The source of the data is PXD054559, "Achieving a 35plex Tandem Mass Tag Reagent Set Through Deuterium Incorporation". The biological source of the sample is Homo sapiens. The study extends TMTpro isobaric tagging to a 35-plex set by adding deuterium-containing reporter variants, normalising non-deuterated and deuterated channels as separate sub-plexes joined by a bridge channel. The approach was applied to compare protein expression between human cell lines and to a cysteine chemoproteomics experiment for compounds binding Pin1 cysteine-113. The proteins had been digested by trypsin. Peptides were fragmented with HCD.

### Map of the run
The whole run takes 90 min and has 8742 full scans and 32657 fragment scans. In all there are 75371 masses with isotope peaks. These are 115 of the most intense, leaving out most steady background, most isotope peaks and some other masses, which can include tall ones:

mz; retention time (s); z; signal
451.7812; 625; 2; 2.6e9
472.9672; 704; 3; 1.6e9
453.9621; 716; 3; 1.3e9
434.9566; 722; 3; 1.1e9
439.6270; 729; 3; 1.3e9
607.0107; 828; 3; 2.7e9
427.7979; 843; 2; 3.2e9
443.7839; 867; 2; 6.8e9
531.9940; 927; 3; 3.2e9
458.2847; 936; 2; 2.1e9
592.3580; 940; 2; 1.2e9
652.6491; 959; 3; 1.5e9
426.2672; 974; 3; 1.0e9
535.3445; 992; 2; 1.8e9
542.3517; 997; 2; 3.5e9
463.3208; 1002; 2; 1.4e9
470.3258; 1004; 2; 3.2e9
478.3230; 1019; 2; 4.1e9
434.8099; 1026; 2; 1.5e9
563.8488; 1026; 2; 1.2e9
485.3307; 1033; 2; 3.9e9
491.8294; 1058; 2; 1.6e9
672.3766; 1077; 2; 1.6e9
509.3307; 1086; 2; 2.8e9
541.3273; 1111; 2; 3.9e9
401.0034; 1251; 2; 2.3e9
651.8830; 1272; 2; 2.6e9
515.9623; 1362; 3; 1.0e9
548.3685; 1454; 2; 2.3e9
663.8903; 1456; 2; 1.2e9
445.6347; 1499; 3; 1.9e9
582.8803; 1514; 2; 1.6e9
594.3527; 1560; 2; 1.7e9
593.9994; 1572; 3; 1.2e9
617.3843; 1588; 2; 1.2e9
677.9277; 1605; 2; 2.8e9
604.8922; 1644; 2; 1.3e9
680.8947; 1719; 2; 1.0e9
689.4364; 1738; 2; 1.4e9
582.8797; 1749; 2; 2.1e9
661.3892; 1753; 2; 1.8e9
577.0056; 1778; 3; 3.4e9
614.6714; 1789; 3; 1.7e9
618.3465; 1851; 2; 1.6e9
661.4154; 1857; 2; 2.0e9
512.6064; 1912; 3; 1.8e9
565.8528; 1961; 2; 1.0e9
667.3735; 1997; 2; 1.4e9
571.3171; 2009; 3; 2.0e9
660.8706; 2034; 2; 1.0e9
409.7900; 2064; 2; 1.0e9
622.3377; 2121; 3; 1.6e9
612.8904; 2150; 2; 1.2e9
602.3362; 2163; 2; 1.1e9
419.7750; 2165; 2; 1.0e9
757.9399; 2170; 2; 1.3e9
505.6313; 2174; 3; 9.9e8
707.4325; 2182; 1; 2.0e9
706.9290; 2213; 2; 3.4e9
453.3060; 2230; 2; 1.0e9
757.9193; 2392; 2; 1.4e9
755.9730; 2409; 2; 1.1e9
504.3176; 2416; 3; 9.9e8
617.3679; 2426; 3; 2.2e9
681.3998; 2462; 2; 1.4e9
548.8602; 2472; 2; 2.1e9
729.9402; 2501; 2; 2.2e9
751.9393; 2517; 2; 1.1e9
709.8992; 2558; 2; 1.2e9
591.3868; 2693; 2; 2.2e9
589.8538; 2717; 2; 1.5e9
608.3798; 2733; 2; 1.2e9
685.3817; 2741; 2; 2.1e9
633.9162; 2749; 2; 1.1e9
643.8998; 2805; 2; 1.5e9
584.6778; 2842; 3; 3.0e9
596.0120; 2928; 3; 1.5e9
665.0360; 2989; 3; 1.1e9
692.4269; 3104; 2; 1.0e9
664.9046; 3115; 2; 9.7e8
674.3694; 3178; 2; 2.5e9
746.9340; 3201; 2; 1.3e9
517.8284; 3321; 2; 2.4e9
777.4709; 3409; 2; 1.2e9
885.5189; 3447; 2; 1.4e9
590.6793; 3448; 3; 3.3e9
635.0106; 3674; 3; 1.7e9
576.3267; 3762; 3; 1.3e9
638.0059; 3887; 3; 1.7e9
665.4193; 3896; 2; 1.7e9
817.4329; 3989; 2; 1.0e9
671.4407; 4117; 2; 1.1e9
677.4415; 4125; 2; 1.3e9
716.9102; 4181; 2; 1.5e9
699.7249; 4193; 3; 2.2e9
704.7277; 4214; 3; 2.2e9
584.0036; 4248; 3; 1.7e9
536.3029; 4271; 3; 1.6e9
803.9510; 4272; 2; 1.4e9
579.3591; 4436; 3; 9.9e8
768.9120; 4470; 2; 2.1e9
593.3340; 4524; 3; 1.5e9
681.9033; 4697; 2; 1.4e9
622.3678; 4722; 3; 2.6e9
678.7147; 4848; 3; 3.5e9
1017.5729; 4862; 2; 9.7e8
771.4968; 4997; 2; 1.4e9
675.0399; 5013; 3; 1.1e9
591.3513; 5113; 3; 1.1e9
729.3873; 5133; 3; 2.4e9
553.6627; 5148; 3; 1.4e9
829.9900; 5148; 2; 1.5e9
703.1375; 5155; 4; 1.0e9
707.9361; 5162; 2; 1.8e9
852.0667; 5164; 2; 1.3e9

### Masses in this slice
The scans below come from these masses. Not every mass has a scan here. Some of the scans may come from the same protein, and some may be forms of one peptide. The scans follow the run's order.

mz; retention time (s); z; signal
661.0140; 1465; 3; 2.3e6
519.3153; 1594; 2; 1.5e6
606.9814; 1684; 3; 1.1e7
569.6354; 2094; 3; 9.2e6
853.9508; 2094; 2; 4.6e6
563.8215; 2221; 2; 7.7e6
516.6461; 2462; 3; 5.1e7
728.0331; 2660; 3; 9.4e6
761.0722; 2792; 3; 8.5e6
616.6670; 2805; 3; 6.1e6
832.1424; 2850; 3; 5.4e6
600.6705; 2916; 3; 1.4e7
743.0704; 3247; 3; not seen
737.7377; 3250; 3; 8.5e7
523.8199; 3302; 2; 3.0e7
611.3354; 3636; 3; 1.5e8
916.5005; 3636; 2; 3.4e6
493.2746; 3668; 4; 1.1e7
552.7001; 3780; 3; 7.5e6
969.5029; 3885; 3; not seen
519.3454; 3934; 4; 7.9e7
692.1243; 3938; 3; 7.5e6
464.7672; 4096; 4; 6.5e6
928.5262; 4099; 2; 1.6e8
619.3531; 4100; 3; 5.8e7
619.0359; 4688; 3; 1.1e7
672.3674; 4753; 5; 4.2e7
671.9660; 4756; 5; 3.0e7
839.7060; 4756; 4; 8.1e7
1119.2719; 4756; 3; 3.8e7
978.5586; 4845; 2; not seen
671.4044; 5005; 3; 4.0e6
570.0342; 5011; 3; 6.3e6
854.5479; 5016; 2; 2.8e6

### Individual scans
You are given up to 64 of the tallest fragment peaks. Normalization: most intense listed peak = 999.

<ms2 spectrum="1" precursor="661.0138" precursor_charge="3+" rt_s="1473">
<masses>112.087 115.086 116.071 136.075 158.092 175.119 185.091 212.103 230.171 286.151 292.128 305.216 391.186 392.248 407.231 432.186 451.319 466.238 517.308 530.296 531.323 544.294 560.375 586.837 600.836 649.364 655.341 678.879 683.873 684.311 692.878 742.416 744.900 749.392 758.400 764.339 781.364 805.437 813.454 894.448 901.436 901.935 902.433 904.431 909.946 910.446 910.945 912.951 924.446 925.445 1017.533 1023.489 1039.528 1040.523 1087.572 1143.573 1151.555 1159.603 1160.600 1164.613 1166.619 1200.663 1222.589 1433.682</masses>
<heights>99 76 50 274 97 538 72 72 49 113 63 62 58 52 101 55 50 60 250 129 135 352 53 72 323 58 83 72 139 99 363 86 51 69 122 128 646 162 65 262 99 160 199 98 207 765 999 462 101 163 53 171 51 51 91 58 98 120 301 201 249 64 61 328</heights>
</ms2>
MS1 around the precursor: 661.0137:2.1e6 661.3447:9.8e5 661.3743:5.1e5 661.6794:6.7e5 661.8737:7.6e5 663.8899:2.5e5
Rank 1: [TMTpro]-SRPNAQELPSMYQR
How sure: near certain, 99%
Close rivals: none close
Protein: Prohibitin-2 (PHB2, Q99623)
Ions assigned:
175.12	y1 +R
466.24	y3 +YQ
684.31	y5 +SM
781.36	y6 +P
391.19	y6²⁺
894.45	y7 +L
1023.49	y8 +E
1151.56	y9 +Q
1222.59	y10 +A
1433.68	y12 +PN
392.25	b1 +[TMTpro]-S
1087.57	b7
544.29	b7²⁺
1200.66	b8 +L
600.84	b8²⁺
649.36	b9²⁺ +P
692.88	b10²⁺ +S
758.40	b11²⁺ +M
158.09	y1-NH3
286.15	y2-NH3
764.34	y6-NH3
531.32	b2-NH3
742.42	b4-NH3
813.45	b5-NH3
407.23	b5-NH3²⁺
683.87	b10-H2O²⁺
749.39	b11-H2O²⁺
655.34	precursor-NH3³⁺
185.09	internal PS
212.10	internal PN
292.13	internal YQ
112.09	immonium R-NH3
136.08	immonium Y
305.22	whole tag

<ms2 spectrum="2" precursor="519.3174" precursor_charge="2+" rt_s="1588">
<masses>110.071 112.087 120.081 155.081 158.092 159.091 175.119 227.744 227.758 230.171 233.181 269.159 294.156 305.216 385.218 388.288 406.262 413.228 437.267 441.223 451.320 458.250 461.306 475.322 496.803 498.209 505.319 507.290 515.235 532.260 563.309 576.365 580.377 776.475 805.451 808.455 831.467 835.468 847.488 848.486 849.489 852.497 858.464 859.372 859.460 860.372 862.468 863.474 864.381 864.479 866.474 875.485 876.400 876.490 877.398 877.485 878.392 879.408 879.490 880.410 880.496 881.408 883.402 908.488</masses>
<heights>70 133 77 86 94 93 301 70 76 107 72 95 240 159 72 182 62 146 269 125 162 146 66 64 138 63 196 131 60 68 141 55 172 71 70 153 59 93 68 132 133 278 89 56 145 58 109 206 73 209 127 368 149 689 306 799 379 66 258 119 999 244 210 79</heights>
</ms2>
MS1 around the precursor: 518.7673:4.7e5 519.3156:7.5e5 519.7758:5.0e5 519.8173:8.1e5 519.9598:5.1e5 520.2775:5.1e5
Rank 1: unidentified

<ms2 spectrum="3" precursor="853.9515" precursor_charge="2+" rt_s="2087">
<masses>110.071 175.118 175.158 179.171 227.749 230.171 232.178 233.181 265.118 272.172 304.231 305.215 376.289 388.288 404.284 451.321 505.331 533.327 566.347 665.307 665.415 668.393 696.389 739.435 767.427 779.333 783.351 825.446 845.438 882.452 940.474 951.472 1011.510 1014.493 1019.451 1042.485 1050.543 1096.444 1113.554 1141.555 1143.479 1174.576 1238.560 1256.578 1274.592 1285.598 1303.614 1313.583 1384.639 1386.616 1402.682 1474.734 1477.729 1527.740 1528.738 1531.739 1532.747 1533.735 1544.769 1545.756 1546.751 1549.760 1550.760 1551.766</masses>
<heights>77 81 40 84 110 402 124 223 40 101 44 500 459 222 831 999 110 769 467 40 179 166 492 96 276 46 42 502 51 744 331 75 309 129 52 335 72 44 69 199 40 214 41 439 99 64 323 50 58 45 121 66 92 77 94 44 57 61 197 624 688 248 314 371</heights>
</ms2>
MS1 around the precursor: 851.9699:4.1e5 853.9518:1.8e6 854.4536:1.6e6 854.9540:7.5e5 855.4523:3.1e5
Rank 1: [TMTpro]-VEYADC[Carbamidomethyl]VDK[TMTpro]
How sure: near certain, 99%
Close rivals: none close
Protein: Nucleoporin NUP188 (NUP188, Q5SRE5)
Ions assigned:
451.32	y1 +K[TMTpro]
566.35	y2 +D
665.42	y3 +V
825.45	y4 +C[Carbamidomethyl]
940.47	y5 +D
1011.51	y6 +A
1174.58	y7 +Y
1303.61	y8 +E
404.28	b1 +[TMTpro]-V
533.33	b2 +E
696.39	b3 +Y
767.43	b4 +A
882.45	b5 +D
1042.49	b6 +C[Carbamidomethyl]
1141.56	b7 +V
1256.58	b8 +D
1285.60	y8-H2O
1238.56	b8-H2O
376.29	a1
505.33	a2
668.39	a3
739.44	a4
1014.49	a6
1113.55	a7
845.44	precursor-NH3²⁺
305.22	whole tag

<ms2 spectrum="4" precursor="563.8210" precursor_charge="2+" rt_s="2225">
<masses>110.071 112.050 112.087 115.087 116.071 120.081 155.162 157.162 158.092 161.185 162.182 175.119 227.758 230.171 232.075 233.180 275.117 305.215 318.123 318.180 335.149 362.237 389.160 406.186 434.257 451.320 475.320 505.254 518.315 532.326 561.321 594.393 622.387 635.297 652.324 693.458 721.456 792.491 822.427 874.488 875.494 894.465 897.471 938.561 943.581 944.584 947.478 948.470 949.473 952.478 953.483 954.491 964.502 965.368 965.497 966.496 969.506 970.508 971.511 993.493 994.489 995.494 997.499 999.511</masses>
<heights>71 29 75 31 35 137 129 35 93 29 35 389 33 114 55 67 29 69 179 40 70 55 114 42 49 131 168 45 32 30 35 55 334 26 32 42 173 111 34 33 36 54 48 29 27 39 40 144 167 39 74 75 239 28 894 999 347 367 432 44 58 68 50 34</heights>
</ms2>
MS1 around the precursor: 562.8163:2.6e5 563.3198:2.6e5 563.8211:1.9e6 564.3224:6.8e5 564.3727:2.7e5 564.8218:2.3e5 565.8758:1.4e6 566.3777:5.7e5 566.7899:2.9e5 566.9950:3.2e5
Rank 1: [TMTpro]-GLFVAC[Carbamidomethyl]R
How sure: near certain, 99%
Close rivals: none close
Protein: DNA ligase 1 (LIG1, P18858)
Ions assigned:
175.12	y1 +R
335.15	y2 +C[Carbamidomethyl]
406.19	y3 +A
505.25	y4 +V
652.32	y5 +F
362.24	b1 +[TMTpro]-G
475.32	b2 +L
622.39	b3 +F
721.46	b4 +V
792.49	b5 +A
158.09	y1-NH3
318.12	y2-NH3
389.16	y3-NH3
635.30	y5-NH3
594.39	a3
693.46	a4
318.18	internal FVA
112.09	immonium R-NH3
120.08	immonium F
305.22	whole tag

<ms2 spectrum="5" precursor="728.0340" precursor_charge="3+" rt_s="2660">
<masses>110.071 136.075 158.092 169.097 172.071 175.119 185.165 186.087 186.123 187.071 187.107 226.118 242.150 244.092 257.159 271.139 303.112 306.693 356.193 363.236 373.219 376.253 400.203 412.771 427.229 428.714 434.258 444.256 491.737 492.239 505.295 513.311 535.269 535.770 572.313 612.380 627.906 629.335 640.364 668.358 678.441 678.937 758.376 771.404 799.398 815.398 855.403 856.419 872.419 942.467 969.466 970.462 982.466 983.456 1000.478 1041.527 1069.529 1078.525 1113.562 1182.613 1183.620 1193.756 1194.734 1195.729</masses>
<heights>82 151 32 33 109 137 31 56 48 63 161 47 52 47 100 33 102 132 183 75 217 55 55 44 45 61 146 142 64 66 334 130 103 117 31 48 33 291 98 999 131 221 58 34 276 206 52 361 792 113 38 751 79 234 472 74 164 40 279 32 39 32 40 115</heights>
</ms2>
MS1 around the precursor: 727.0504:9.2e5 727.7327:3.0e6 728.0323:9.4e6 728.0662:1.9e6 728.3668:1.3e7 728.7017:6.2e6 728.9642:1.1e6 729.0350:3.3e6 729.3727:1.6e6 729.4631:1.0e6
Rank 1: [TMTpro]-EAYMGNVLQGGEGQAPTR
How sure: near certain, 99%
Close rivals: none close
Protein: Acetyl-CoA acetyltransferase, mitochondrial (ACAT1, P24752)
Ions assigned:
175.12	y1 +R
373.22	y3 +PT
444.26	y4 +A
572.31	y5 +Q
629.34	y6 +G
758.38	y7 +E
815.40	y8 +G
872.42	y9 +G
1000.48	y10 +Q
1113.56	y11 +L
434.26	b1 +[TMTpro]-E
505.30	b2 +A
668.36	b3 +Y
799.40	b4 +M
856.42	b5 +G
970.46	b6 +N
1069.53	b7 +V
1182.61	b8 +L
158.09	y1-NH3
356.19	y3-NH3
427.23	y4-NH3
982.47	y10-H2O
983.46	y10-NH3
491.74	y10-H2O²⁺
640.36	a3
771.40	a4
942.47	a6
1041.53	a7
169.10	internal AP
172.07	internal GN
186.09	internal QG
187.07	internal GE
242.15	internal LQ
244.09	internal GGE
271.14	internal GNV
303.11	internal MGN
136.08	immonium Y
492.24	y10-H2O²⁺ 13C
1183.62	b8 13C

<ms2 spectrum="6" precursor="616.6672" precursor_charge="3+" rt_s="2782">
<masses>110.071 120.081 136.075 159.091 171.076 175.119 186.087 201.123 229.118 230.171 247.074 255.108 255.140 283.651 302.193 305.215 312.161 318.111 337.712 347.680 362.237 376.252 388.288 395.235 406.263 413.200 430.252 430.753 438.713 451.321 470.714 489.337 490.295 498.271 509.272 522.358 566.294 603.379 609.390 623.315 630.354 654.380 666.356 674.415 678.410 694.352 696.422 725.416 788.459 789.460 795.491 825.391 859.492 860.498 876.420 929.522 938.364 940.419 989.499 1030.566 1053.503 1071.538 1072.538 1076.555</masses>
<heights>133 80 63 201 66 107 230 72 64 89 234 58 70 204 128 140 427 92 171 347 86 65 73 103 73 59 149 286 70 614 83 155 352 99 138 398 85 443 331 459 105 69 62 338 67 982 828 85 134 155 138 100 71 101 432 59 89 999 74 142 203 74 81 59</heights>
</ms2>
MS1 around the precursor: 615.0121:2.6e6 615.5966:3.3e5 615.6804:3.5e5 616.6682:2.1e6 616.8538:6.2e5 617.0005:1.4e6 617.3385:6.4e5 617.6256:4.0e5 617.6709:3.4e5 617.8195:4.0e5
Rank 1: [TMTpro]-GM[Oxidation]GGAMDLVSSAK[TMTpro]
How sure: near certain, 99%
Close rivals: none close
Protein: Succinyl-CoA:3-ketoacid coenzyme A transferase 1, mitochondrial (OXCT1, P55809)
Ions assigned:
451.32	y1 +K[TMTpro]
522.36	y2 +A
609.39	y3 +S
696.42	y4 +S
795.49	y5 +V
362.24	b1 +[TMTpro]-G
509.27	b2 +M[Oxidation]
566.29	b3 +G
623.32	b4 +G
694.35	b5 +A
825.39	b6 +M
940.42	b7 +D
1053.50	b8 +L
678.41	y4-H2O
630.35	b5-CH4SO
876.42	b7-CH4SO
989.50	b8-CH4SO
666.36	a5
186.09	internal GGA
201.12	internal DL-CO
229.12	internal DL
247.07	internal MD
318.11	internal AMD
305.22	whole tag

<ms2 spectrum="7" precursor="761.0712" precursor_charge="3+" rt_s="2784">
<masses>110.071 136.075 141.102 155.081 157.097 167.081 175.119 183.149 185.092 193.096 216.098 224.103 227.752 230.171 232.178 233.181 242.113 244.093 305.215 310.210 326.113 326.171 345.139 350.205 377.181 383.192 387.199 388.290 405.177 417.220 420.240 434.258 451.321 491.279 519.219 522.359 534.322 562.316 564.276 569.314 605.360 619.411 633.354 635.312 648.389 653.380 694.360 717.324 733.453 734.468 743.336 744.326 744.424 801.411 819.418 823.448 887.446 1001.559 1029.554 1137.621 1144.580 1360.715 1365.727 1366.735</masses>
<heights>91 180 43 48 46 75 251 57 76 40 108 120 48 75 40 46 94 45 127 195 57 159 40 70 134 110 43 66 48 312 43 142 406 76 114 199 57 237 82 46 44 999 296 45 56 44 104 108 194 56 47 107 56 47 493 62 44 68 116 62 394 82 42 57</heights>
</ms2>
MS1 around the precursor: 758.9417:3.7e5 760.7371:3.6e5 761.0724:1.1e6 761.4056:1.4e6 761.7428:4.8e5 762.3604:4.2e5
Rank 1: [TMTpro]-EGAAEGPLDPSGYNPAK[TMTpro]
How sure: near certain, 99%
Close rivals: none close
Protein: DNA ligase 1 (LIG1, P18858)
Ions assigned:
451.32	y1 +K[TMTpro]
522.36	y2 +A
619.41	y3 +P
310.21	y3²⁺
733.45	y4 +N
1137.62	y8
569.31	y8²⁺
1365.73	y10 +LD
434.26	b1 +[TMTpro]-E
491.28	b2 +G
562.32	b3 +A
633.35	b4 +A
819.42	b6 +EG
1029.55	b8 +PL
1144.58	b9 +D
887.45	y15-NH3²⁺
801.41	b6-H2O
534.32	a3
605.36	a4
1001.56	a8
155.08	internal GP
157.10	internal PS-CO
167.08	internal PS-H2O
185.09	internal PS
224.10	internal PSG-H2O
242.11	internal PSG
326.17	internal PLD
383.19	internal GPLD
405.18	internal PSGY
519.22	internal PSGYN
136.08	immonium Y
305.22	whole tag
1366.74	y10 13C

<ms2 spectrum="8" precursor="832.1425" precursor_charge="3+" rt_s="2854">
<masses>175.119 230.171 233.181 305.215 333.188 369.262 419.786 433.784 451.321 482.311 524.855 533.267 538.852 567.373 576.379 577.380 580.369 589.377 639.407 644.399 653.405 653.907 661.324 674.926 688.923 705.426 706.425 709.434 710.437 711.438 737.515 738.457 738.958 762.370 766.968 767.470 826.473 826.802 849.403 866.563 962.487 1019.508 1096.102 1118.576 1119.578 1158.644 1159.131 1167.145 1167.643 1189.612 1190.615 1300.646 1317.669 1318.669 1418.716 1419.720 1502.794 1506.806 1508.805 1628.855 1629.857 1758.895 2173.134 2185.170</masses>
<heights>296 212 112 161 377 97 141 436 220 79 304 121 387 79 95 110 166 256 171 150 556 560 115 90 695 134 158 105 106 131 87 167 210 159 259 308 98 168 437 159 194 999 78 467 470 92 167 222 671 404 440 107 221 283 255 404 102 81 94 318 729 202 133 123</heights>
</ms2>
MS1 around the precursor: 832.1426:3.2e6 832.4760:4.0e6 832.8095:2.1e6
Rank 1: [TMTpro]-K[TMTpro]EPLTQAVGLSTQAEGTR
How sure: near certain, 99%
Close rivals: none close
Protein: Nucleoporin NUP188 (NUP188, Q5SRE5)
Ions assigned:
175.12	y1 +R
333.19	y3 +GT
533.27	y5 +AE
661.32	y6 +Q
762.37	y7 +T
849.40	y8 +S
962.49	y9 +L
1019.51	y10 +G
1118.58	y11 +V
1189.61	y12 +A
1317.67	y13 +Q
1418.72	y14 +T
1628.86	y16 +PL
737.52	b1 +[TMTpro]-K[TMTpro]
369.26	b1²⁺
866.56	b2 +E
433.78	b2²⁺
482.31	b3²⁺ +P
538.85	b4²⁺ +L
589.38	b5²⁺ +T
653.41	b6²⁺ +Q
688.92	b7²⁺ +A
738.46	b8²⁺ +V
766.97	b9²⁺ +G
1300.65	y13-NH3
580.37	b5-H2O²⁺
644.40	b6-H2O²⁺
826.47	precursor-NH3³⁺
305.22	whole tag
653.91	b6²⁺ 13C
738.96	b8²⁺ 13C
767.47	b9²⁺ 13C
826.80	precursor-NH3³⁺ 13C
1119.58	y11 13C
1190.62	y12 13C
1318.67	y13 13C
1419.72	y14 13C

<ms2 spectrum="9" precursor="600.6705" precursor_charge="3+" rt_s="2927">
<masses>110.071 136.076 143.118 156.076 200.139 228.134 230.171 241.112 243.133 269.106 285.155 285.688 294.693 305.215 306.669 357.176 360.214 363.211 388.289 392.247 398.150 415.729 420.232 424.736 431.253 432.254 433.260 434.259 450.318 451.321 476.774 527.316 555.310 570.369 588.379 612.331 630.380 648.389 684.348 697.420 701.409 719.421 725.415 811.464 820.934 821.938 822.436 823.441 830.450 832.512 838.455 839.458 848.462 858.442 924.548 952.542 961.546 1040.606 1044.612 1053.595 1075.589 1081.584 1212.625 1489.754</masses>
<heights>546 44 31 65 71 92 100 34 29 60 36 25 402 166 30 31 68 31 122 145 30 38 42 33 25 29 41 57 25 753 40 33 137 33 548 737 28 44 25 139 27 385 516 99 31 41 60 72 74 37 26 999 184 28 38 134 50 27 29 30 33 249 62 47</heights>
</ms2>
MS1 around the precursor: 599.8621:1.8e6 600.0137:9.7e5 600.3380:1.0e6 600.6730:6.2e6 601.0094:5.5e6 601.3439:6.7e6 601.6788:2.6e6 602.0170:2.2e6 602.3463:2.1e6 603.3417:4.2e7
Rank 1: [TMTpro]-SYGLNIEMHK[TMTpro]
How sure: near certain, 99%
Close rivals: none close
Protein: Transducin-like enhancer protein 3 (TLE3, Q04726) (or a close relative)
Ions assigned:
451.32	y1 +K[TMTpro]
588.38	y2 +H
294.69	y2²⁺
719.42	y3 +M
360.21	y3²⁺
848.46	y4 +E
424.74	y4²⁺
961.55	y5 +I
1075.59	y6 +N
392.25	b1 +[TMTpro]-S
555.31	b2 +Y
612.33	b3 +G
725.42	b4 +L
839.46	b5 +N
952.54	b6 +I
1081.58	b7 +E
1212.63	b8 +M
570.37	y2-H2O
701.41	y3-H2O
830.45	y4-H2O
415.73	y4-H2O²⁺
822.44	b5-NH3
527.32	a2
697.42	a4
811.46	a5
924.55	a6
1053.60	a7
200.14	internal LN-CO
228.13	internal LN
241.11	internal MH-CO
243.13	internal IE
269.11	internal MH
285.16	internal GLN
357.18	internal NIE
398.15	internal EMH
110.07	immonium H
136.08	immonium Y
305.22	whole tag

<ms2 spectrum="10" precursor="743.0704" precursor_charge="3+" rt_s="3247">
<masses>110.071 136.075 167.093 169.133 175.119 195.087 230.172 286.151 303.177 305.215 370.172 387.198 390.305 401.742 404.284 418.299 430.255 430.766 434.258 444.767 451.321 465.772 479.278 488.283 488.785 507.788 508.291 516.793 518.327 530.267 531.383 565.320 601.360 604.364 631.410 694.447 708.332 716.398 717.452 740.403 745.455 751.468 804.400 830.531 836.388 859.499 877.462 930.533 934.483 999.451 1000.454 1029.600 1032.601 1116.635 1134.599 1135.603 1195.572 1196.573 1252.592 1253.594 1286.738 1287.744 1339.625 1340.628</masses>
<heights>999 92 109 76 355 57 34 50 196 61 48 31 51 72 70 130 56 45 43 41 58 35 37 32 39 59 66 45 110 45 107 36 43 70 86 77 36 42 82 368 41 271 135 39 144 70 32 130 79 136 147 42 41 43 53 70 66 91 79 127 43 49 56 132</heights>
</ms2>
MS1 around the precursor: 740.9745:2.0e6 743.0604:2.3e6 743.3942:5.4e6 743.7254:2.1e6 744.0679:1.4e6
Rank 1: [TMTpro]-VNINGGAVSLGHPIGM[Oxidation]SGAR
How sure: near certain, 99%
Close rivals: none close
Protein: Acetyl-CoA acetyltransferase, mitochondrial (ACAT1, P24752)
Ions assigned:
175.12	y1 +R
303.18	y3 +GA
804.40	y8
404.28	b1 +[TMTpro]-V
518.33	b2 +N
631.41	b3 +I
745.46	b4 +N
859.50	b6 +GG
930.53	b7 +A
1029.60	b8 +V
1116.64	b9 +S
1286.74	b11 +LG
286.15	y3-NH3
530.27	y6-CH4SO
740.40	y8-CH4SO
877.46	y9-CH4SO
934.48	y10-CH4SO
1134.60	y12-CH4SO
110.07	immonium H
305.22	whole tag
1135.60	y12-CH4SO 13C
1287.74	b11 13C
Likely interfering peptide: [TMTpro]-ILYGHSGPVYGASFSPDR, charge 3, m/z 743.06; its peaks: y3 387.20, b2 531.38, b3 694.45, y6 708.33, b4 751.47, y8 836.39, y9 999.45, y11 1195.57, y12 1252.59, y13 1339.63

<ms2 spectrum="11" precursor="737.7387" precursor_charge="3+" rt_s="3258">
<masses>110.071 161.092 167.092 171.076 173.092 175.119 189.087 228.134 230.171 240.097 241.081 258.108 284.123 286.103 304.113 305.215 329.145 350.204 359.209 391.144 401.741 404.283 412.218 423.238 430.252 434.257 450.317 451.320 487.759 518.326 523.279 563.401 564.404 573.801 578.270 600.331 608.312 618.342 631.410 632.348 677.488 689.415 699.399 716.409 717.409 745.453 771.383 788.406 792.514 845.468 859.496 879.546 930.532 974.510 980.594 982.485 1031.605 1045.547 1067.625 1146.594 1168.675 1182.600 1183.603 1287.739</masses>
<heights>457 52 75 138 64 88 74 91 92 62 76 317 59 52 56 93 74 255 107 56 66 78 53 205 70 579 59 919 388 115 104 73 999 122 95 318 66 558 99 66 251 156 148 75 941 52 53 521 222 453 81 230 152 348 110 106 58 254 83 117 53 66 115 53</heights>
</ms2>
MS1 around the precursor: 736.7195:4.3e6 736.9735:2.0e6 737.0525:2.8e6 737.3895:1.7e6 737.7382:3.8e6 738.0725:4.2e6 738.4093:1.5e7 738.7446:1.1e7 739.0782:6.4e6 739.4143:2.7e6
Against scan 10, this peptide measures about 16.00 Da lighter. The peaks in common include that scan's b1, b2, b3, b4, b6, b7 and y1. Shifted by that mass: that scan's y8 to 788.41.
Rank 1: [TMTpro]-VNINGGAVSLGHPIGMSGAR
How sure: near certain, 99%
Close rivals: none close
Protein: Acetyl-CoA acetyltransferase, mitochondrial (ACAT1, P24752)
Ions assigned:
175.12	y1 +R
578.27	y6
788.41	y8 +PI
982.49	y10 +GH
1182.60	y12 +SL
404.28	b1 +[TMTpro]-V
518.33	b2 +N
631.41	b3 +I
745.45	b4 +N
859.50	b6 +GG
930.53	b7 +A
771.38	y8-NH3
110.07	immonium H
305.22	whole tag
Likely interfering peptide: [TMTpro]-EPSVQEATSTSDILK[TMTpro], charge 3, m/z 738.41; its peaks: y1 451.32, y2 564.40, b3 618.34, y3 677.49, b4 717.41, y4 792.51, b5 845.47, y5 879.55, b6 974.51, y6 980.59, b7 1045.55, y7 1067.63, b8 1146.59, y8 1168.68

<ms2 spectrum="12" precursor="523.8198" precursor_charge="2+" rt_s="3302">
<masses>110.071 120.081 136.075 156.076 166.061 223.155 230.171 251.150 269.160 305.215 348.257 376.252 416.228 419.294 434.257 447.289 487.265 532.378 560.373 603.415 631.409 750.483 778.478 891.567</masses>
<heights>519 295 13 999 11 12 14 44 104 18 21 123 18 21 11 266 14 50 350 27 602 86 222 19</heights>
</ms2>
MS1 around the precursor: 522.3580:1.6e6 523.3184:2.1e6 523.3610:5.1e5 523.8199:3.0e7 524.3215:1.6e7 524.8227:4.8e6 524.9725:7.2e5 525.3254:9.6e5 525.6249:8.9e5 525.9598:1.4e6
Rank 1: [TMTpro]-AAIAFLH
How sure: near certain, 99%
Close rivals: none close
Protein: Nucleoporin NUP188 (NUP188, Q5SRE5)
Ions assigned:
156.08	y1 +H
269.16	y2 +L
416.23	y3 +F
487.27	y4 +A
376.25	b1 +[TMTpro]-A
447.29	b2 +A
560.37	b3 +I
631.41	b4 +A
778.48	b5 +F
891.57	b6 +L
251.15	y2-H2O
348.26	a1
419.29	a2
532.38	a3
603.42	a4
750.48	a5
110.07	immonium H
120.08	immonium F
305.22	whole tag

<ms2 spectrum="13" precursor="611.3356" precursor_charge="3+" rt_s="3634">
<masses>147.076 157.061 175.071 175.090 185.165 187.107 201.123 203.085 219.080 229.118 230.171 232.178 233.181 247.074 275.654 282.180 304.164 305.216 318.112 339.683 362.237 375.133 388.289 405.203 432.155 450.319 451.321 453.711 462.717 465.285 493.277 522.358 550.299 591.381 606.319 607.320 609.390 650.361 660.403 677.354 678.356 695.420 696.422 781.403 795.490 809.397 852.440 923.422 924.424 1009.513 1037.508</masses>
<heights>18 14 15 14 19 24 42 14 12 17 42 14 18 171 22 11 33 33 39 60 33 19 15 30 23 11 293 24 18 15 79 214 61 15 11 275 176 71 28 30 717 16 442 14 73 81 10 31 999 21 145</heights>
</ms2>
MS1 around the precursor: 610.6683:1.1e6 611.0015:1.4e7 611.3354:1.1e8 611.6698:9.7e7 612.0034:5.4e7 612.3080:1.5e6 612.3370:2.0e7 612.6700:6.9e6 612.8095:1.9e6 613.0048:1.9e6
Relative to scan 6, the neutral mass is about 15.99 Da lighter. Shared peaks include scan 6's b1, y1, y2, y3, y4 and y5. Moved by the same mass: scan 6's b2 to 493.28, b3 to 550.30, b4 to 607.32, b5 to 678.36, b6 to 809.40.
Rank 1: [TMTpro]-GMGGAMDLVSSAK[TMTpro]
How sure: near certain, 99%
Close rivals: none close
Protein: Succinyl-CoA:3-ketoacid coenzyme A transferase 1, mitochondrial (OXCT1, P55809)
Ions assigned:
451.32	y1 +K[TMTpro]
522.36	y2 +A
609.39	y3 +S
696.42	y4 +S
795.49	y5 +V
362.24	b1 +[TMTpro]-G
493.28	b2 +M
550.30	b3 +G
607.32	b4 +G
678.36	b5 +A
809.40	b6 +M
924.42	b7 +D
1037.51	b8 +L
591.38	y3-H2O
465.29	a2
650.36	a5
781.40	a6
1009.51	a8
147.08	internal SS-CO
157.06	internal SS-H2O
175.07	internal SS
175.09	internal AM-CO
187.11	internal VS
201.12	internal DL-CO
203.09	internal AM
219.08	internal MD-CO
229.12	internal DL
247.07	internal MD
318.11	internal AMD
375.13	internal GAMD
305.22	whole tag

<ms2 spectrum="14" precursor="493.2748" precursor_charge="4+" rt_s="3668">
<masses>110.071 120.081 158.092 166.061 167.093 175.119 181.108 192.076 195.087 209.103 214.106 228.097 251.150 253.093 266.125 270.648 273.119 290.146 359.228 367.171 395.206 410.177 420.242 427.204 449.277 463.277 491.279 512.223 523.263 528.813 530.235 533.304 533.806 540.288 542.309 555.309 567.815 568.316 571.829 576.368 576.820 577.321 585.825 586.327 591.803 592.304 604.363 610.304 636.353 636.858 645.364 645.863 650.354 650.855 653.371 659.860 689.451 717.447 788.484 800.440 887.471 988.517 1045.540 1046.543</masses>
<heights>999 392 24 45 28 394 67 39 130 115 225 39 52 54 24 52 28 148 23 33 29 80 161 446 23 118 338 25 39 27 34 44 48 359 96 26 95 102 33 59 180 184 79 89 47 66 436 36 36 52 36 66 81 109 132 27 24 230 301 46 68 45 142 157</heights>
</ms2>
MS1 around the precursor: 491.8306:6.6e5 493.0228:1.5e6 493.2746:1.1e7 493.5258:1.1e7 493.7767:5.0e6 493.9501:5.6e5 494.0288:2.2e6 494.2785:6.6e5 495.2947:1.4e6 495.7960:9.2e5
Rank 1: [TMTpro]-DALLAHGTSFLLHDR
How sure: near certain, 99%
Close rivals: none close
Protein: DNA-directed RNA polymerase I subunit RPA2 (POLR1B, Q9H9Y6)
Ions assigned:
175.12	y1 +R
290.15	y2 +D
427.20	y3 +H
214.11	y3²⁺
540.29	y4 +L
270.65	y4²⁺
653.37	y5 +L
800.44	y6 +F
887.47	y7 +S
988.52	y8 +T
1045.54	y9 +G
591.80	y10²⁺ +H
420.24	b1 +[TMTpro]-D
491.28	b2 +A
604.36	b3 +L
717.45	b4 +L
788.48	b5 +A
463.28	b6²⁺ +H
542.31	b8²⁺ +GT
585.83	b9²⁺ +S
158.09	y1-NH3
273.12	y2-NH3
410.18	y3-NH3
523.26	y4-NH3
533.30	b8-H2O²⁺
576.82	b9-H2O²⁺
650.35	b10-H2O²⁺
576.37	a3
689.45	a4
167.09	internal HG-CO
181.11	internal AH-CO
195.09	internal HG
209.10	internal AH
251.15	internal LH
253.09	internal HD
266.13	internal AHG
367.17	internal AHGT
110.07	immonium H
120.08	immonium F
533.81	b8-H2O²⁺ 13C
577.32	b9-H2O²⁺ 13C
586.33	b9²⁺ 13C
592.30	y10²⁺ 13C
650.86	b10-H2O²⁺ 13C
1046.54	y9 13C

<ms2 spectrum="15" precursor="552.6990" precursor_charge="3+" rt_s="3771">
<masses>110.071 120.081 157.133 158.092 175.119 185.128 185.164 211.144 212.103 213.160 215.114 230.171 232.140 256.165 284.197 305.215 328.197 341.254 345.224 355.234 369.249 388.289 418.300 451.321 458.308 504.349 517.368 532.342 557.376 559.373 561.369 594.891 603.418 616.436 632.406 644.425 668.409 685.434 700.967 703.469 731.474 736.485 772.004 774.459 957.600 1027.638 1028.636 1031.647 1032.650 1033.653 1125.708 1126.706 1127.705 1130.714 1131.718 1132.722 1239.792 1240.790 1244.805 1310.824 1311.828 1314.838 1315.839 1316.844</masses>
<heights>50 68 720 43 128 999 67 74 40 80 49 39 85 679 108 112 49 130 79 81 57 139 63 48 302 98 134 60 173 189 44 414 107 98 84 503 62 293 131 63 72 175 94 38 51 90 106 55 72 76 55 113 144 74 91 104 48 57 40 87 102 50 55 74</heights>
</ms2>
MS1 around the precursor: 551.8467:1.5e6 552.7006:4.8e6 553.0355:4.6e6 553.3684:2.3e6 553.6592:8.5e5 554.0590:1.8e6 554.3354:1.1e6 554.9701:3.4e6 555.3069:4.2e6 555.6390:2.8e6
Rank 1: LAAIVAK[TMTpro]QVLLGR
How sure: near certain, 99%
Close rivals: none close
Protein: Large ribosomal subunit protein uL13 (RPL13A, P40429)
Ions assigned:
175.12	y1 +R
232.14	y2 +G
345.22	y3 +L
458.31	y4 +L
557.38	y5 +V
685.43	y6 +Q
559.37	y7²⁺ +K[TMTpro]
594.89	y8²⁺ +A
644.43	y9²⁺ +V
700.97	y10²⁺ +I
736.49	y11²⁺ +A
772.00	y12²⁺ +A
185.13	b2 +LA
256.17	b3 +A
369.25	b4 +I
158.09	y1-NH3
215.11	y2-NH3
328.20	y3-NH3
668.41	y6-NH3
157.13	a2
341.25	a4
185.16	internal IV-CO
213.16	internal IV
284.20	internal AIV
355.23	internal AAIV
504.35	internal AK[TMTpro]
561.37	internal K[TMTpro]Q
603.42	internal VAK[TMTpro]
632.41	internal AK[TMTpro]Q
731.47	internal VAK[TMTpro]Q
305.22	whole tag

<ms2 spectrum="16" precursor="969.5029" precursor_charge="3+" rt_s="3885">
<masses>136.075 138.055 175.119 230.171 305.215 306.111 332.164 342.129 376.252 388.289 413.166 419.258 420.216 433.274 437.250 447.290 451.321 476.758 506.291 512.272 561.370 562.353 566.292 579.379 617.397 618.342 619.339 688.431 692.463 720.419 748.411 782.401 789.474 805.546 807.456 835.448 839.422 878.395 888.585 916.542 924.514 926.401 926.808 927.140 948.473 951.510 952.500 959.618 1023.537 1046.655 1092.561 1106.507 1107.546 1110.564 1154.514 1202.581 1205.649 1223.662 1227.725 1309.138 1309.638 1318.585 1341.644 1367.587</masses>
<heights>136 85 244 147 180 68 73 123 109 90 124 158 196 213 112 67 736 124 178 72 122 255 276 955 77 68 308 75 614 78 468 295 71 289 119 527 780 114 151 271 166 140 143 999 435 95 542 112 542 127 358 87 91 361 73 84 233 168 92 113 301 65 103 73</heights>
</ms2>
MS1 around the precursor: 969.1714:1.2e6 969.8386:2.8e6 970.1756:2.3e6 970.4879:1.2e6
Rank 1: [TMTpro]-QGEYGLASIC[Carbamidomethyl]NGGGGASAM[Oxidation]LIQK[TMTpro]
How sure: near certain, 99%
Close rivals: none close
Protein: Acetyl-CoA acetyltransferase, mitochondrial (ACAT1, P24752)
Ions assigned:
451.32	y1 +K[TMTpro]
579.38	y2 +Q
692.46	y3 +I
805.55	y4 +L
433.27	b1 +[TMTpro]-Q
619.34	b3 +GE
782.40	b4 +Y
839.42	b5 +G
952.50	b6 +L
1023.54	b7 +A
1110.56	b8 +S
1223.66	b9 +I
561.37	y2-H2O
562.35	y2-NH3
888.59	y5-CH4SO
959.62	y6-CH4SO
1046.66	y7-CH4SO
1092.56	b8-H2O
1205.65	b9-H2O
924.51	a6
306.11	internal SAM[Oxidation]
332.16	internal AM[Oxidation]L
136.08	immonium Y
305.22	whole tag

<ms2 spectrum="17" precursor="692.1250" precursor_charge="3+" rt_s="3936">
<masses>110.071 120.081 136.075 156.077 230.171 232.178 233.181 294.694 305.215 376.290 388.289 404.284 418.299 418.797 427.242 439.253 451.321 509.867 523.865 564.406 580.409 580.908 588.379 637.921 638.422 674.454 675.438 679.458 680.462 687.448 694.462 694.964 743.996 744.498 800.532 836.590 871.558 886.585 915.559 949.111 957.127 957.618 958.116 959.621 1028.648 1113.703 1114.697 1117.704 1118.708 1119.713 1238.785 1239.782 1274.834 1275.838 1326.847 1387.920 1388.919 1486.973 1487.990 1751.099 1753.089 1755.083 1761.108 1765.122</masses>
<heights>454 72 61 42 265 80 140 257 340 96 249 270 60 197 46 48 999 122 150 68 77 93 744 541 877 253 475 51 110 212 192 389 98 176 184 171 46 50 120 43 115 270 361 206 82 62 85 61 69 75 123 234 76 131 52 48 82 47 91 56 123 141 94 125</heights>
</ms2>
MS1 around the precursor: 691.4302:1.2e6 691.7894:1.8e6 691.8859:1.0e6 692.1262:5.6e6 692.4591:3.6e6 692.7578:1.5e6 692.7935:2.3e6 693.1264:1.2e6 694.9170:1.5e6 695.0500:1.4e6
Rank 1: [TMTpro]-VK[TMTpro]PIIDLVHK[TMTpro]
How sure: near certain, 99%
Close rivals: none close
Protein: Nucleoporin NUP188 (NUP188, Q5SRE5)
Ions assigned:
451.32	y1 +K[TMTpro]
588.38	y2 +H
294.69	y2²⁺
687.45	y3 +V
800.53	y4 +L
915.56	y5 +D
1028.65	y6 +I
1238.79	y8 +PI
404.28	b1 +[TMTpro]-V
836.59	b2 +K[TMTpro]
418.80	b2²⁺
523.87	b4²⁺ +PI
580.41	b5²⁺ +I
1274.83	b6 +D
637.92	b6²⁺
1387.92	b7 +L
694.46	b7²⁺
744.00	b8²⁺ +V
376.29	a1
439.25	internal PIID
110.07	immonium H
305.22	whole tag
580.91	b5²⁺ 13C
744.50	b8²⁺ 13C

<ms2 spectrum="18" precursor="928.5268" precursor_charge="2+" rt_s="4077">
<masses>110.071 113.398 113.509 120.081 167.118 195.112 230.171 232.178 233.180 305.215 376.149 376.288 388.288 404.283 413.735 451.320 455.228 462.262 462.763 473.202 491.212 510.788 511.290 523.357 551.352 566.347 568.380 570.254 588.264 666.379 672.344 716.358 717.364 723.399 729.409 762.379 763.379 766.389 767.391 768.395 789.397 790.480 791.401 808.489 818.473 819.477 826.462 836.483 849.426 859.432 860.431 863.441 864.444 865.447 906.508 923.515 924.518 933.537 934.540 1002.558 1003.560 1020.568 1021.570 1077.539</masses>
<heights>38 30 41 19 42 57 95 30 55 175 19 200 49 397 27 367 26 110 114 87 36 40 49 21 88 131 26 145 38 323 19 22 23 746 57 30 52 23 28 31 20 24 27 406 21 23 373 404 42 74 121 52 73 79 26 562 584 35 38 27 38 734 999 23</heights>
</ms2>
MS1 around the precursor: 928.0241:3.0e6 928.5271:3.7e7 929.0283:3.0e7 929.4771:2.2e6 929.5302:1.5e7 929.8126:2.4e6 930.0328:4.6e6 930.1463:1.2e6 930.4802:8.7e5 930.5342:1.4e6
Rank 1: [TMTpro]-VFDGIPPPYDK[TMTpro]
How sure: near certain, 99%
Close rivals: none close
Protein: Large ribosomal subunit protein uL13 (RPL13A, P40429) (or a close relative)
Ions assigned:
451.32	y1 +K[TMTpro]
566.35	y2 +D
729.41	y3 +Y
826.46	y4 +P
923.52	y5 +P
462.26	y5²⁺
1020.57	y6 +P
510.79	y6²⁺
404.28	b1 +[TMTpro]-V
551.35	b2 +F
666.38	b3 +D
723.40	b4 +G
836.48	b5 +I
933.54	b6 +P
1002.56	y6-H2O
818.47	b5-H2O
376.29	a1
523.36	a2
808.49	a5
167.12	internal PP-CO
195.11	internal PP
376.15	internal PYD
455.23	internal PPPY
473.20	internal PPYD
570.25	internal PPPYD
120.08	immonium F
305.22	whole tag
462.76	y5²⁺ 13C
511.29	y6²⁺ 13C
924.52	y5 13C
934.54	b6 13C

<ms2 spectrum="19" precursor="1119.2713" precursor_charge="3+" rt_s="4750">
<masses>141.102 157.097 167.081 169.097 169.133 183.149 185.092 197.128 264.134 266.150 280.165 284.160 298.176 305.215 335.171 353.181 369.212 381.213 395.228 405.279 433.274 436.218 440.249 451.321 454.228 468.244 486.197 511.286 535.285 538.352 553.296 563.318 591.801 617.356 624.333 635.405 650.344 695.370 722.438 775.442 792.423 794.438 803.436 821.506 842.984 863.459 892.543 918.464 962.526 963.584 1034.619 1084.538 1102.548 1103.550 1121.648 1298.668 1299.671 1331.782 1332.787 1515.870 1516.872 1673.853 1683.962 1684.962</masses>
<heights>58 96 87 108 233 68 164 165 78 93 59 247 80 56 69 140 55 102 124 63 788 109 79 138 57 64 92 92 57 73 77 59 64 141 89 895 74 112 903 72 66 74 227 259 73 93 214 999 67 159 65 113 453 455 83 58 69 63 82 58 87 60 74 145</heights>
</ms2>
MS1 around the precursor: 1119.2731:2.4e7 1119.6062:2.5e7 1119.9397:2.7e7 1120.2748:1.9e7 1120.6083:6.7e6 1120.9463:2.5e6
Rank 1: [TMTpro]-QPSWDPSPVSSTVPAPSPLSAAAVSPSK[TMTpro]
How sure: near certain, 99%
Close rivals: none close
Protein: Reticulon-4 (RTN4, Q9NQC3)
Ions assigned:
451.32	y1 +K[TMTpro]
538.35	y2 +S
635.41	y3 +P
722.44	y4 +S
821.51	y5 +V
892.54	y6 +A
963.58	y7 +A
1034.62	y8 +A
1121.65	y9 +S
1331.78	y11 +PL
1515.87	y13 +PS
1683.96	y15 +PA
433.27	b1 +[TMTpro]-Q
617.36	b3 +PS
803.44	b4 +W
918.46	b5 +D
1102.55	b7 +PS
1298.67	b9 +PV
1084.54	b7-H2O
405.28	a1
775.44	a4
141.10	internal PA-CO
157.10	internal PS-CO
167.08	internal PS-H2O
169.10	internal PA
169.13	internal PV-CO
185.09	internal PS
197.13	internal PV
266.15	internal PAP
280.17	internal TVP-H2O
284.16	internal SPV
298.18	internal TVP
353.18	internal PAPS
369.21	internal TVPA
381.21	internal PSPV
395.23	internal PSPL
440.25	internal PLSAA
468.24	internal PSPVS
486.20	internal PSWD
511.29	internal PLSAAA
553.30	internal PSPLSA
563.32	internal PAPSPL
305.22	whole tag
1103.55	b7 13C
1299.67	b9 13C
1332.79	y11 13C
1516.87	y13 13C
1684.96	y15 13C

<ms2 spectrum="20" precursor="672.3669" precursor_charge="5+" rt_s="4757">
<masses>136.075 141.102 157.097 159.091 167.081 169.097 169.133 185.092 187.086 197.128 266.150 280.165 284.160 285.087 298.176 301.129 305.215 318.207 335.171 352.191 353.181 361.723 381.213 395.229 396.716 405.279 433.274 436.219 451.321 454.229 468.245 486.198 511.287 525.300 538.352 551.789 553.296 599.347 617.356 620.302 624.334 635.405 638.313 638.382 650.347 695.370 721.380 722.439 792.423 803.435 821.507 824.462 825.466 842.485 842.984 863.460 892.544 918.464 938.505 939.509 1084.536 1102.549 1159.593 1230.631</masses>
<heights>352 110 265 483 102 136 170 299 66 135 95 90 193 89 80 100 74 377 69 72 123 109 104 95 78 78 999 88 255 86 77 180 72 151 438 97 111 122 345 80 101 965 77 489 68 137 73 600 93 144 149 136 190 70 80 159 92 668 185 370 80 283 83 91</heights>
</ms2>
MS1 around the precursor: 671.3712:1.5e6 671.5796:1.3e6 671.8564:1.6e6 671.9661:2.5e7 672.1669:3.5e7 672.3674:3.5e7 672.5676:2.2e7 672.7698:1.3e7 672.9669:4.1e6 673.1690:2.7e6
Rank 1: [TMTpro]-QPSWDPSPVSSTVPAPSPLSAAAVSPSK[TMTpro] isolated at M+2
How sure: very likely, 90%
Close rivals: none close
Protein: Reticulon-4 (RTN4, Q9NQC3)
Ions assigned:
451.32	y1 +K[TMTpro]
538.35	y2 +S
635.41	y3 +P
318.21	y3²⁺
722.44	y4 +S
361.72	y4²⁺
821.51	y5 +V
892.54	y6 +A
842.49	y15²⁺
433.27	b1 +[TMTpro]-Q
617.36	b3 +PS
803.44	b4 +W
918.46	b5 +D
1102.55	b7 +PS
599.35	b3-H2O
1084.54	b7-H2O
405.28	a1
141.10	internal PA-CO
157.10	internal PS-CO
167.08	internal PS-H2O
169.10	internal PA
169.13	internal PV-CO
185.09	internal PS
197.13	internal PV
266.15	internal PAP
280.17	internal TVP-H2O
284.16	internal SPV
298.18	internal TVP
353.18	internal PAPS
381.21	internal PSPV
395.23	internal PSPL
468.25	internal PSPVS
486.20	internal PSWD
511.29	internal PLSAAA
553.30	internal PSPLSA
159.09	immonium W
305.22	whole tag
842.98	y15²⁺ 13C

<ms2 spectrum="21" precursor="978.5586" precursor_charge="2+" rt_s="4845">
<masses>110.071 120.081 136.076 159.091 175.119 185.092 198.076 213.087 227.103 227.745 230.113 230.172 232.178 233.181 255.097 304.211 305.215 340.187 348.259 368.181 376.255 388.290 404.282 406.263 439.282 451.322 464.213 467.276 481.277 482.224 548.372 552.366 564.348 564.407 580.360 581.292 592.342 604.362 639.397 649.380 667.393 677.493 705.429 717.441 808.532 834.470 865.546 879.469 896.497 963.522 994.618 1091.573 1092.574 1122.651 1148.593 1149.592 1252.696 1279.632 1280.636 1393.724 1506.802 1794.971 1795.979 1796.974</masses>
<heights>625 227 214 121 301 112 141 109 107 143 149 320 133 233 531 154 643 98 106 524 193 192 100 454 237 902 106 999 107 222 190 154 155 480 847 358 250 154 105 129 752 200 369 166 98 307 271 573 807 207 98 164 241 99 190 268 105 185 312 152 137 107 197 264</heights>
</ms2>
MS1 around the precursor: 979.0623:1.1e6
Rank 1: [TMTpro]-TWLEEQGMILK[TMTpro]
How sure: near certain, 99%
Close rivals: none close
Protein: DNA ligase 1 (LIG1, P18858)
Ions assigned:
451.32	y1 +K[TMTpro]
564.41	y2 +L
677.49	y3 +I
808.53	y4 +M
865.55	y5 +G
1122.65	y7 +EQ
406.26	b1 +[TMTpro]-T
592.34	b2 +W
705.43	b3 +L
834.47	b4 +E
963.52	b5 +E
1091.57	b6 +Q
1148.59	b7 +G
1279.63	b8 +M
564.35	a2
159.09	immonium W
305.22	whole tag
1149.59	b7 13C

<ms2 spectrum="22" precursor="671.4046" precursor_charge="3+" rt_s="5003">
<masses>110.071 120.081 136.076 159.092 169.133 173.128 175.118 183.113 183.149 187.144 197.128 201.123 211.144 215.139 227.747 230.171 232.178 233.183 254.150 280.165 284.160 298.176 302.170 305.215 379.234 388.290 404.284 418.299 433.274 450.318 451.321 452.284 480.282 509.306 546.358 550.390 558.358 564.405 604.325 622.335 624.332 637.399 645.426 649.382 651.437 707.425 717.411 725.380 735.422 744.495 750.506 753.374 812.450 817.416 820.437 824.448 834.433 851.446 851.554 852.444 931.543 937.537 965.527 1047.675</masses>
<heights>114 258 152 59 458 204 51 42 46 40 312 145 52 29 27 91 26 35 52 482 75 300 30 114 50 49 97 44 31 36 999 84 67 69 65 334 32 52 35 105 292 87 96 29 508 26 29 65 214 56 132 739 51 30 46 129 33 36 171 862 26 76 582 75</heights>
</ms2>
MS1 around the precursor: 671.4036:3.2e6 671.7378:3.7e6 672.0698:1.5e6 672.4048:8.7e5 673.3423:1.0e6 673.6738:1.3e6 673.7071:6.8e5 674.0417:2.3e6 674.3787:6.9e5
Rank 1: [TMTpro]-FGN[Deamidated]EVIPVTVTVK[TMTpro]
How sure: near certain, 99%
Close rivals: none close
Protein: Acetyl-CoA acetyltransferase, mitochondrial (ACAT1, P24752)
Ions assigned:
451.32	y1 +K[TMTpro]
550.39	y2 +V
651.44	y3 +T
750.51	y4 +V
851.55	y5 +T
1047.68	y7 +PV
452.28	b1 +[TMTpro]-F
509.31	b2 +G
624.33	b3 +N[Deamidated]
753.37	b4 +E
852.44	b5 +V
965.53	b6 +I
834.43	b5-H2O
725.38	a4
824.45	a5
937.54	a6
169.13	internal PV-CO
173.13	internal VT-CO
183.11	internal VT-H2O
183.15	internal IP-CO
197.13	internal PV
201.12	internal VT
211.14	internal IP
280.17	internal PVT-H2O
284.16	internal TVT-H2O
298.18	internal PVT
302.17	internal TVT
120.08	immonium F
305.22	whole tag

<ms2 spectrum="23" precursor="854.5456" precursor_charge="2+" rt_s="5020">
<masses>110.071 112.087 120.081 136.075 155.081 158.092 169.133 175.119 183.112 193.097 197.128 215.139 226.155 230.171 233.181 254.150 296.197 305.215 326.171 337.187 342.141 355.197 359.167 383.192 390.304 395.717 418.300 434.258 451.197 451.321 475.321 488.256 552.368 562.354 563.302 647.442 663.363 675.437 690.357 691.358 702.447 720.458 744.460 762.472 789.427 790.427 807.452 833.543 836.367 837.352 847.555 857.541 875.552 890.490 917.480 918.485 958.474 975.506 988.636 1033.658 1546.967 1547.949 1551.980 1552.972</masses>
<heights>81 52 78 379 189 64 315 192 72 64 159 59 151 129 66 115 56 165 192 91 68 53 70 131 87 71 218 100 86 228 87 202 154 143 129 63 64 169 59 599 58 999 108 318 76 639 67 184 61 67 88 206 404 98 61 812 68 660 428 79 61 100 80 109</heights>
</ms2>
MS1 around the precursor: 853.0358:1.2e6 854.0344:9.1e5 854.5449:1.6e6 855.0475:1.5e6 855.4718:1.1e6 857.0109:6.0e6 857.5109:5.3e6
Rank 1: [TMTpro]-LGSLSLLPATK[TMTpro]
How sure: near certain, 99%
Close rivals: none close
Protein: Acetyl-CoA acetyltransferase, mitochondrial (ACAT1, P24752)
Ions assigned:
451.32	y1 +K[TMTpro]
552.37	y2 +T
720.46	y4 +PA
833.54	y5 +L
1033.66	y7 +SL
418.30	b1 +[TMTpro]-L
475.32	b2 +G
562.35	b3 +S
675.44	b4 +L
762.47	b5 +S
875.55	b6 +L
988.64	b7 +L
702.45	y4-H2O
744.46	b5-H2O
857.54	b6-H2O
390.30	a1
647.44	a4
847.56	a6
305.22	whole tag

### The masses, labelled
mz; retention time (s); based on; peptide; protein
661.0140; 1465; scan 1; [TMTpro]-SRPNAQELPSMYQR; PHB2
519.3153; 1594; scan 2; unlabelled; -
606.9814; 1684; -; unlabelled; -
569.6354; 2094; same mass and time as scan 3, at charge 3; [TMTpro]-VEYADC[Carbamidomethyl]VDK[TMTpro]; NUP188
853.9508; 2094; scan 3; [TMTpro]-VEYADC[Carbamidomethyl]VDK[TMTpro]; NUP188
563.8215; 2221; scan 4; [TMTpro]-GLFVAC[Carbamidomethyl]R; LIG1
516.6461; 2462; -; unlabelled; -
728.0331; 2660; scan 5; [TMTpro]-EAYMGNVLQGGEGQAPTR; ACAT1
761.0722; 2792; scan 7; [TMTpro]-EGAAEGPLDPSGYNPAK[TMTpro]; LIG1
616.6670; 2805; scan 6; [TMTpro]-GM[Oxidation]GGAMDLVSSAK[TMTpro]; OXCT1
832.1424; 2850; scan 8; [TMTpro]-K[TMTpro]EPLTQAVGLSTQAEGTR; NUP188
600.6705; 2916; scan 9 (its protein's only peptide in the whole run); [TMTpro]-SYGLNIEMHK[TMTpro]; TLE3 (or a close relative) (rests on one peptide)
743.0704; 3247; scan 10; [TMTpro]-VNINGGAVSLGHPIGM[Oxidation]SGAR; ACAT1
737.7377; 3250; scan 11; [TMTpro]-VNINGGAVSLGHPIGMSGAR; ACAT1
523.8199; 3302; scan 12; [TMTpro]-AAIAFLH; NUP188
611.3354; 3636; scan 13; [TMTpro]-GMGGAMDLVSSAK[TMTpro]; OXCT1
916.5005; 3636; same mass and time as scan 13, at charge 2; [TMTpro]-GMGGAMDLVSSAK[TMTpro]; OXCT1
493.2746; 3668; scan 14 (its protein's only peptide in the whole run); [TMTpro]-DALLAHGTSFLLHDR; POLR1B (rests on one peptide)
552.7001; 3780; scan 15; LAAIVAK[TMTpro]QVLLGR; RPL13A
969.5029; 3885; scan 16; [TMTpro]-QGEYGLASIC[Carbamidomethyl]NGGGGASAM[Oxidation]LIQK[TMTpro]; ACAT1
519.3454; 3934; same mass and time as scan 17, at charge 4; [TMTpro]-VK[TMTpro]PIIDLVHK[TMTpro]; NUP188
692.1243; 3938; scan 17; [TMTpro]-VK[TMTpro]PIIDLVHK[TMTpro]; NUP188
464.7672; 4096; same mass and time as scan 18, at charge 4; [TMTpro]-VFDGIPPPYDK[TMTpro]; RPL13A (or a close relative)
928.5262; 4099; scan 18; [TMTpro]-VFDGIPPPYDK[TMTpro]; RPL13A (or a close relative)
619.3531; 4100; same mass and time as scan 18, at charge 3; [TMTpro]-VFDGIPPPYDK[TMTpro]; RPL13A (or a close relative)
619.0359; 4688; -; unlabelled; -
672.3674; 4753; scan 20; [TMTpro]-QPSWDPSPVSSTVPAPSPLSAAAVSPSK[TMTpro] isolated at M+2; RTN4
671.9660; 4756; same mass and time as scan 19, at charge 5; [TMTpro]-QPSWDPSPVSSTVPAPSPLSAAAVSPSK[TMTpro]; RTN4
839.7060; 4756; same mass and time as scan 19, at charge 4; [TMTpro]-QPSWDPSPVSSTVPAPSPLSAAAVSPSK[TMTpro]; RTN4
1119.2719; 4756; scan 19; [TMTpro]-QPSWDPSPVSSTVPAPSPLSAAAVSPSK[TMTpro]; RTN4
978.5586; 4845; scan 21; [TMTpro]-TWLEEQGMILK[TMTpro]; LIG1
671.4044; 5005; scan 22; [TMTpro]-FGN[Deamidated]EVIPVTVTVK[TMTpro]; ACAT1
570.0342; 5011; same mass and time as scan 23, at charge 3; [TMTpro]-LGSLSLLPATK[TMTpro]; ACAT1
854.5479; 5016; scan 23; [TMTpro]-LGSLSLLPATK[TMTpro]; ACAT1

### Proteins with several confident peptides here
- Scans 3, 8, 12 and 17: 4 peptides of Nucleoporin NUP188 (NUP188, Q5SRE5). These scans cover residues 156-164, 565-574, 983-989 and 1628-1645 of its 1749 residues.
- Scans 4, 7 and 21: 3 peptides of DNA ligase 1 (LIG1, P18858). These scans cover residues 254-270, 429-435 and 494-504 of its 919 residues.
- Scans 5, 10, 11, 16, 22 and 23: 5 peptides of Acetyl-CoA acetyltransferase, mitochondrial (ACAT1, P24752). These scans cover residues 56-66, 88-105, 231-243, 374-393 and 404-426 of its 427 residues.
- Scans 15 and 18: 2 peptides of Large ribosomal subunit protein uL13 (RPL13A, P40429). These scans cover residues 19-31 and 104-114 of its 203 residues. 1 of the peptides could also come from a close relative.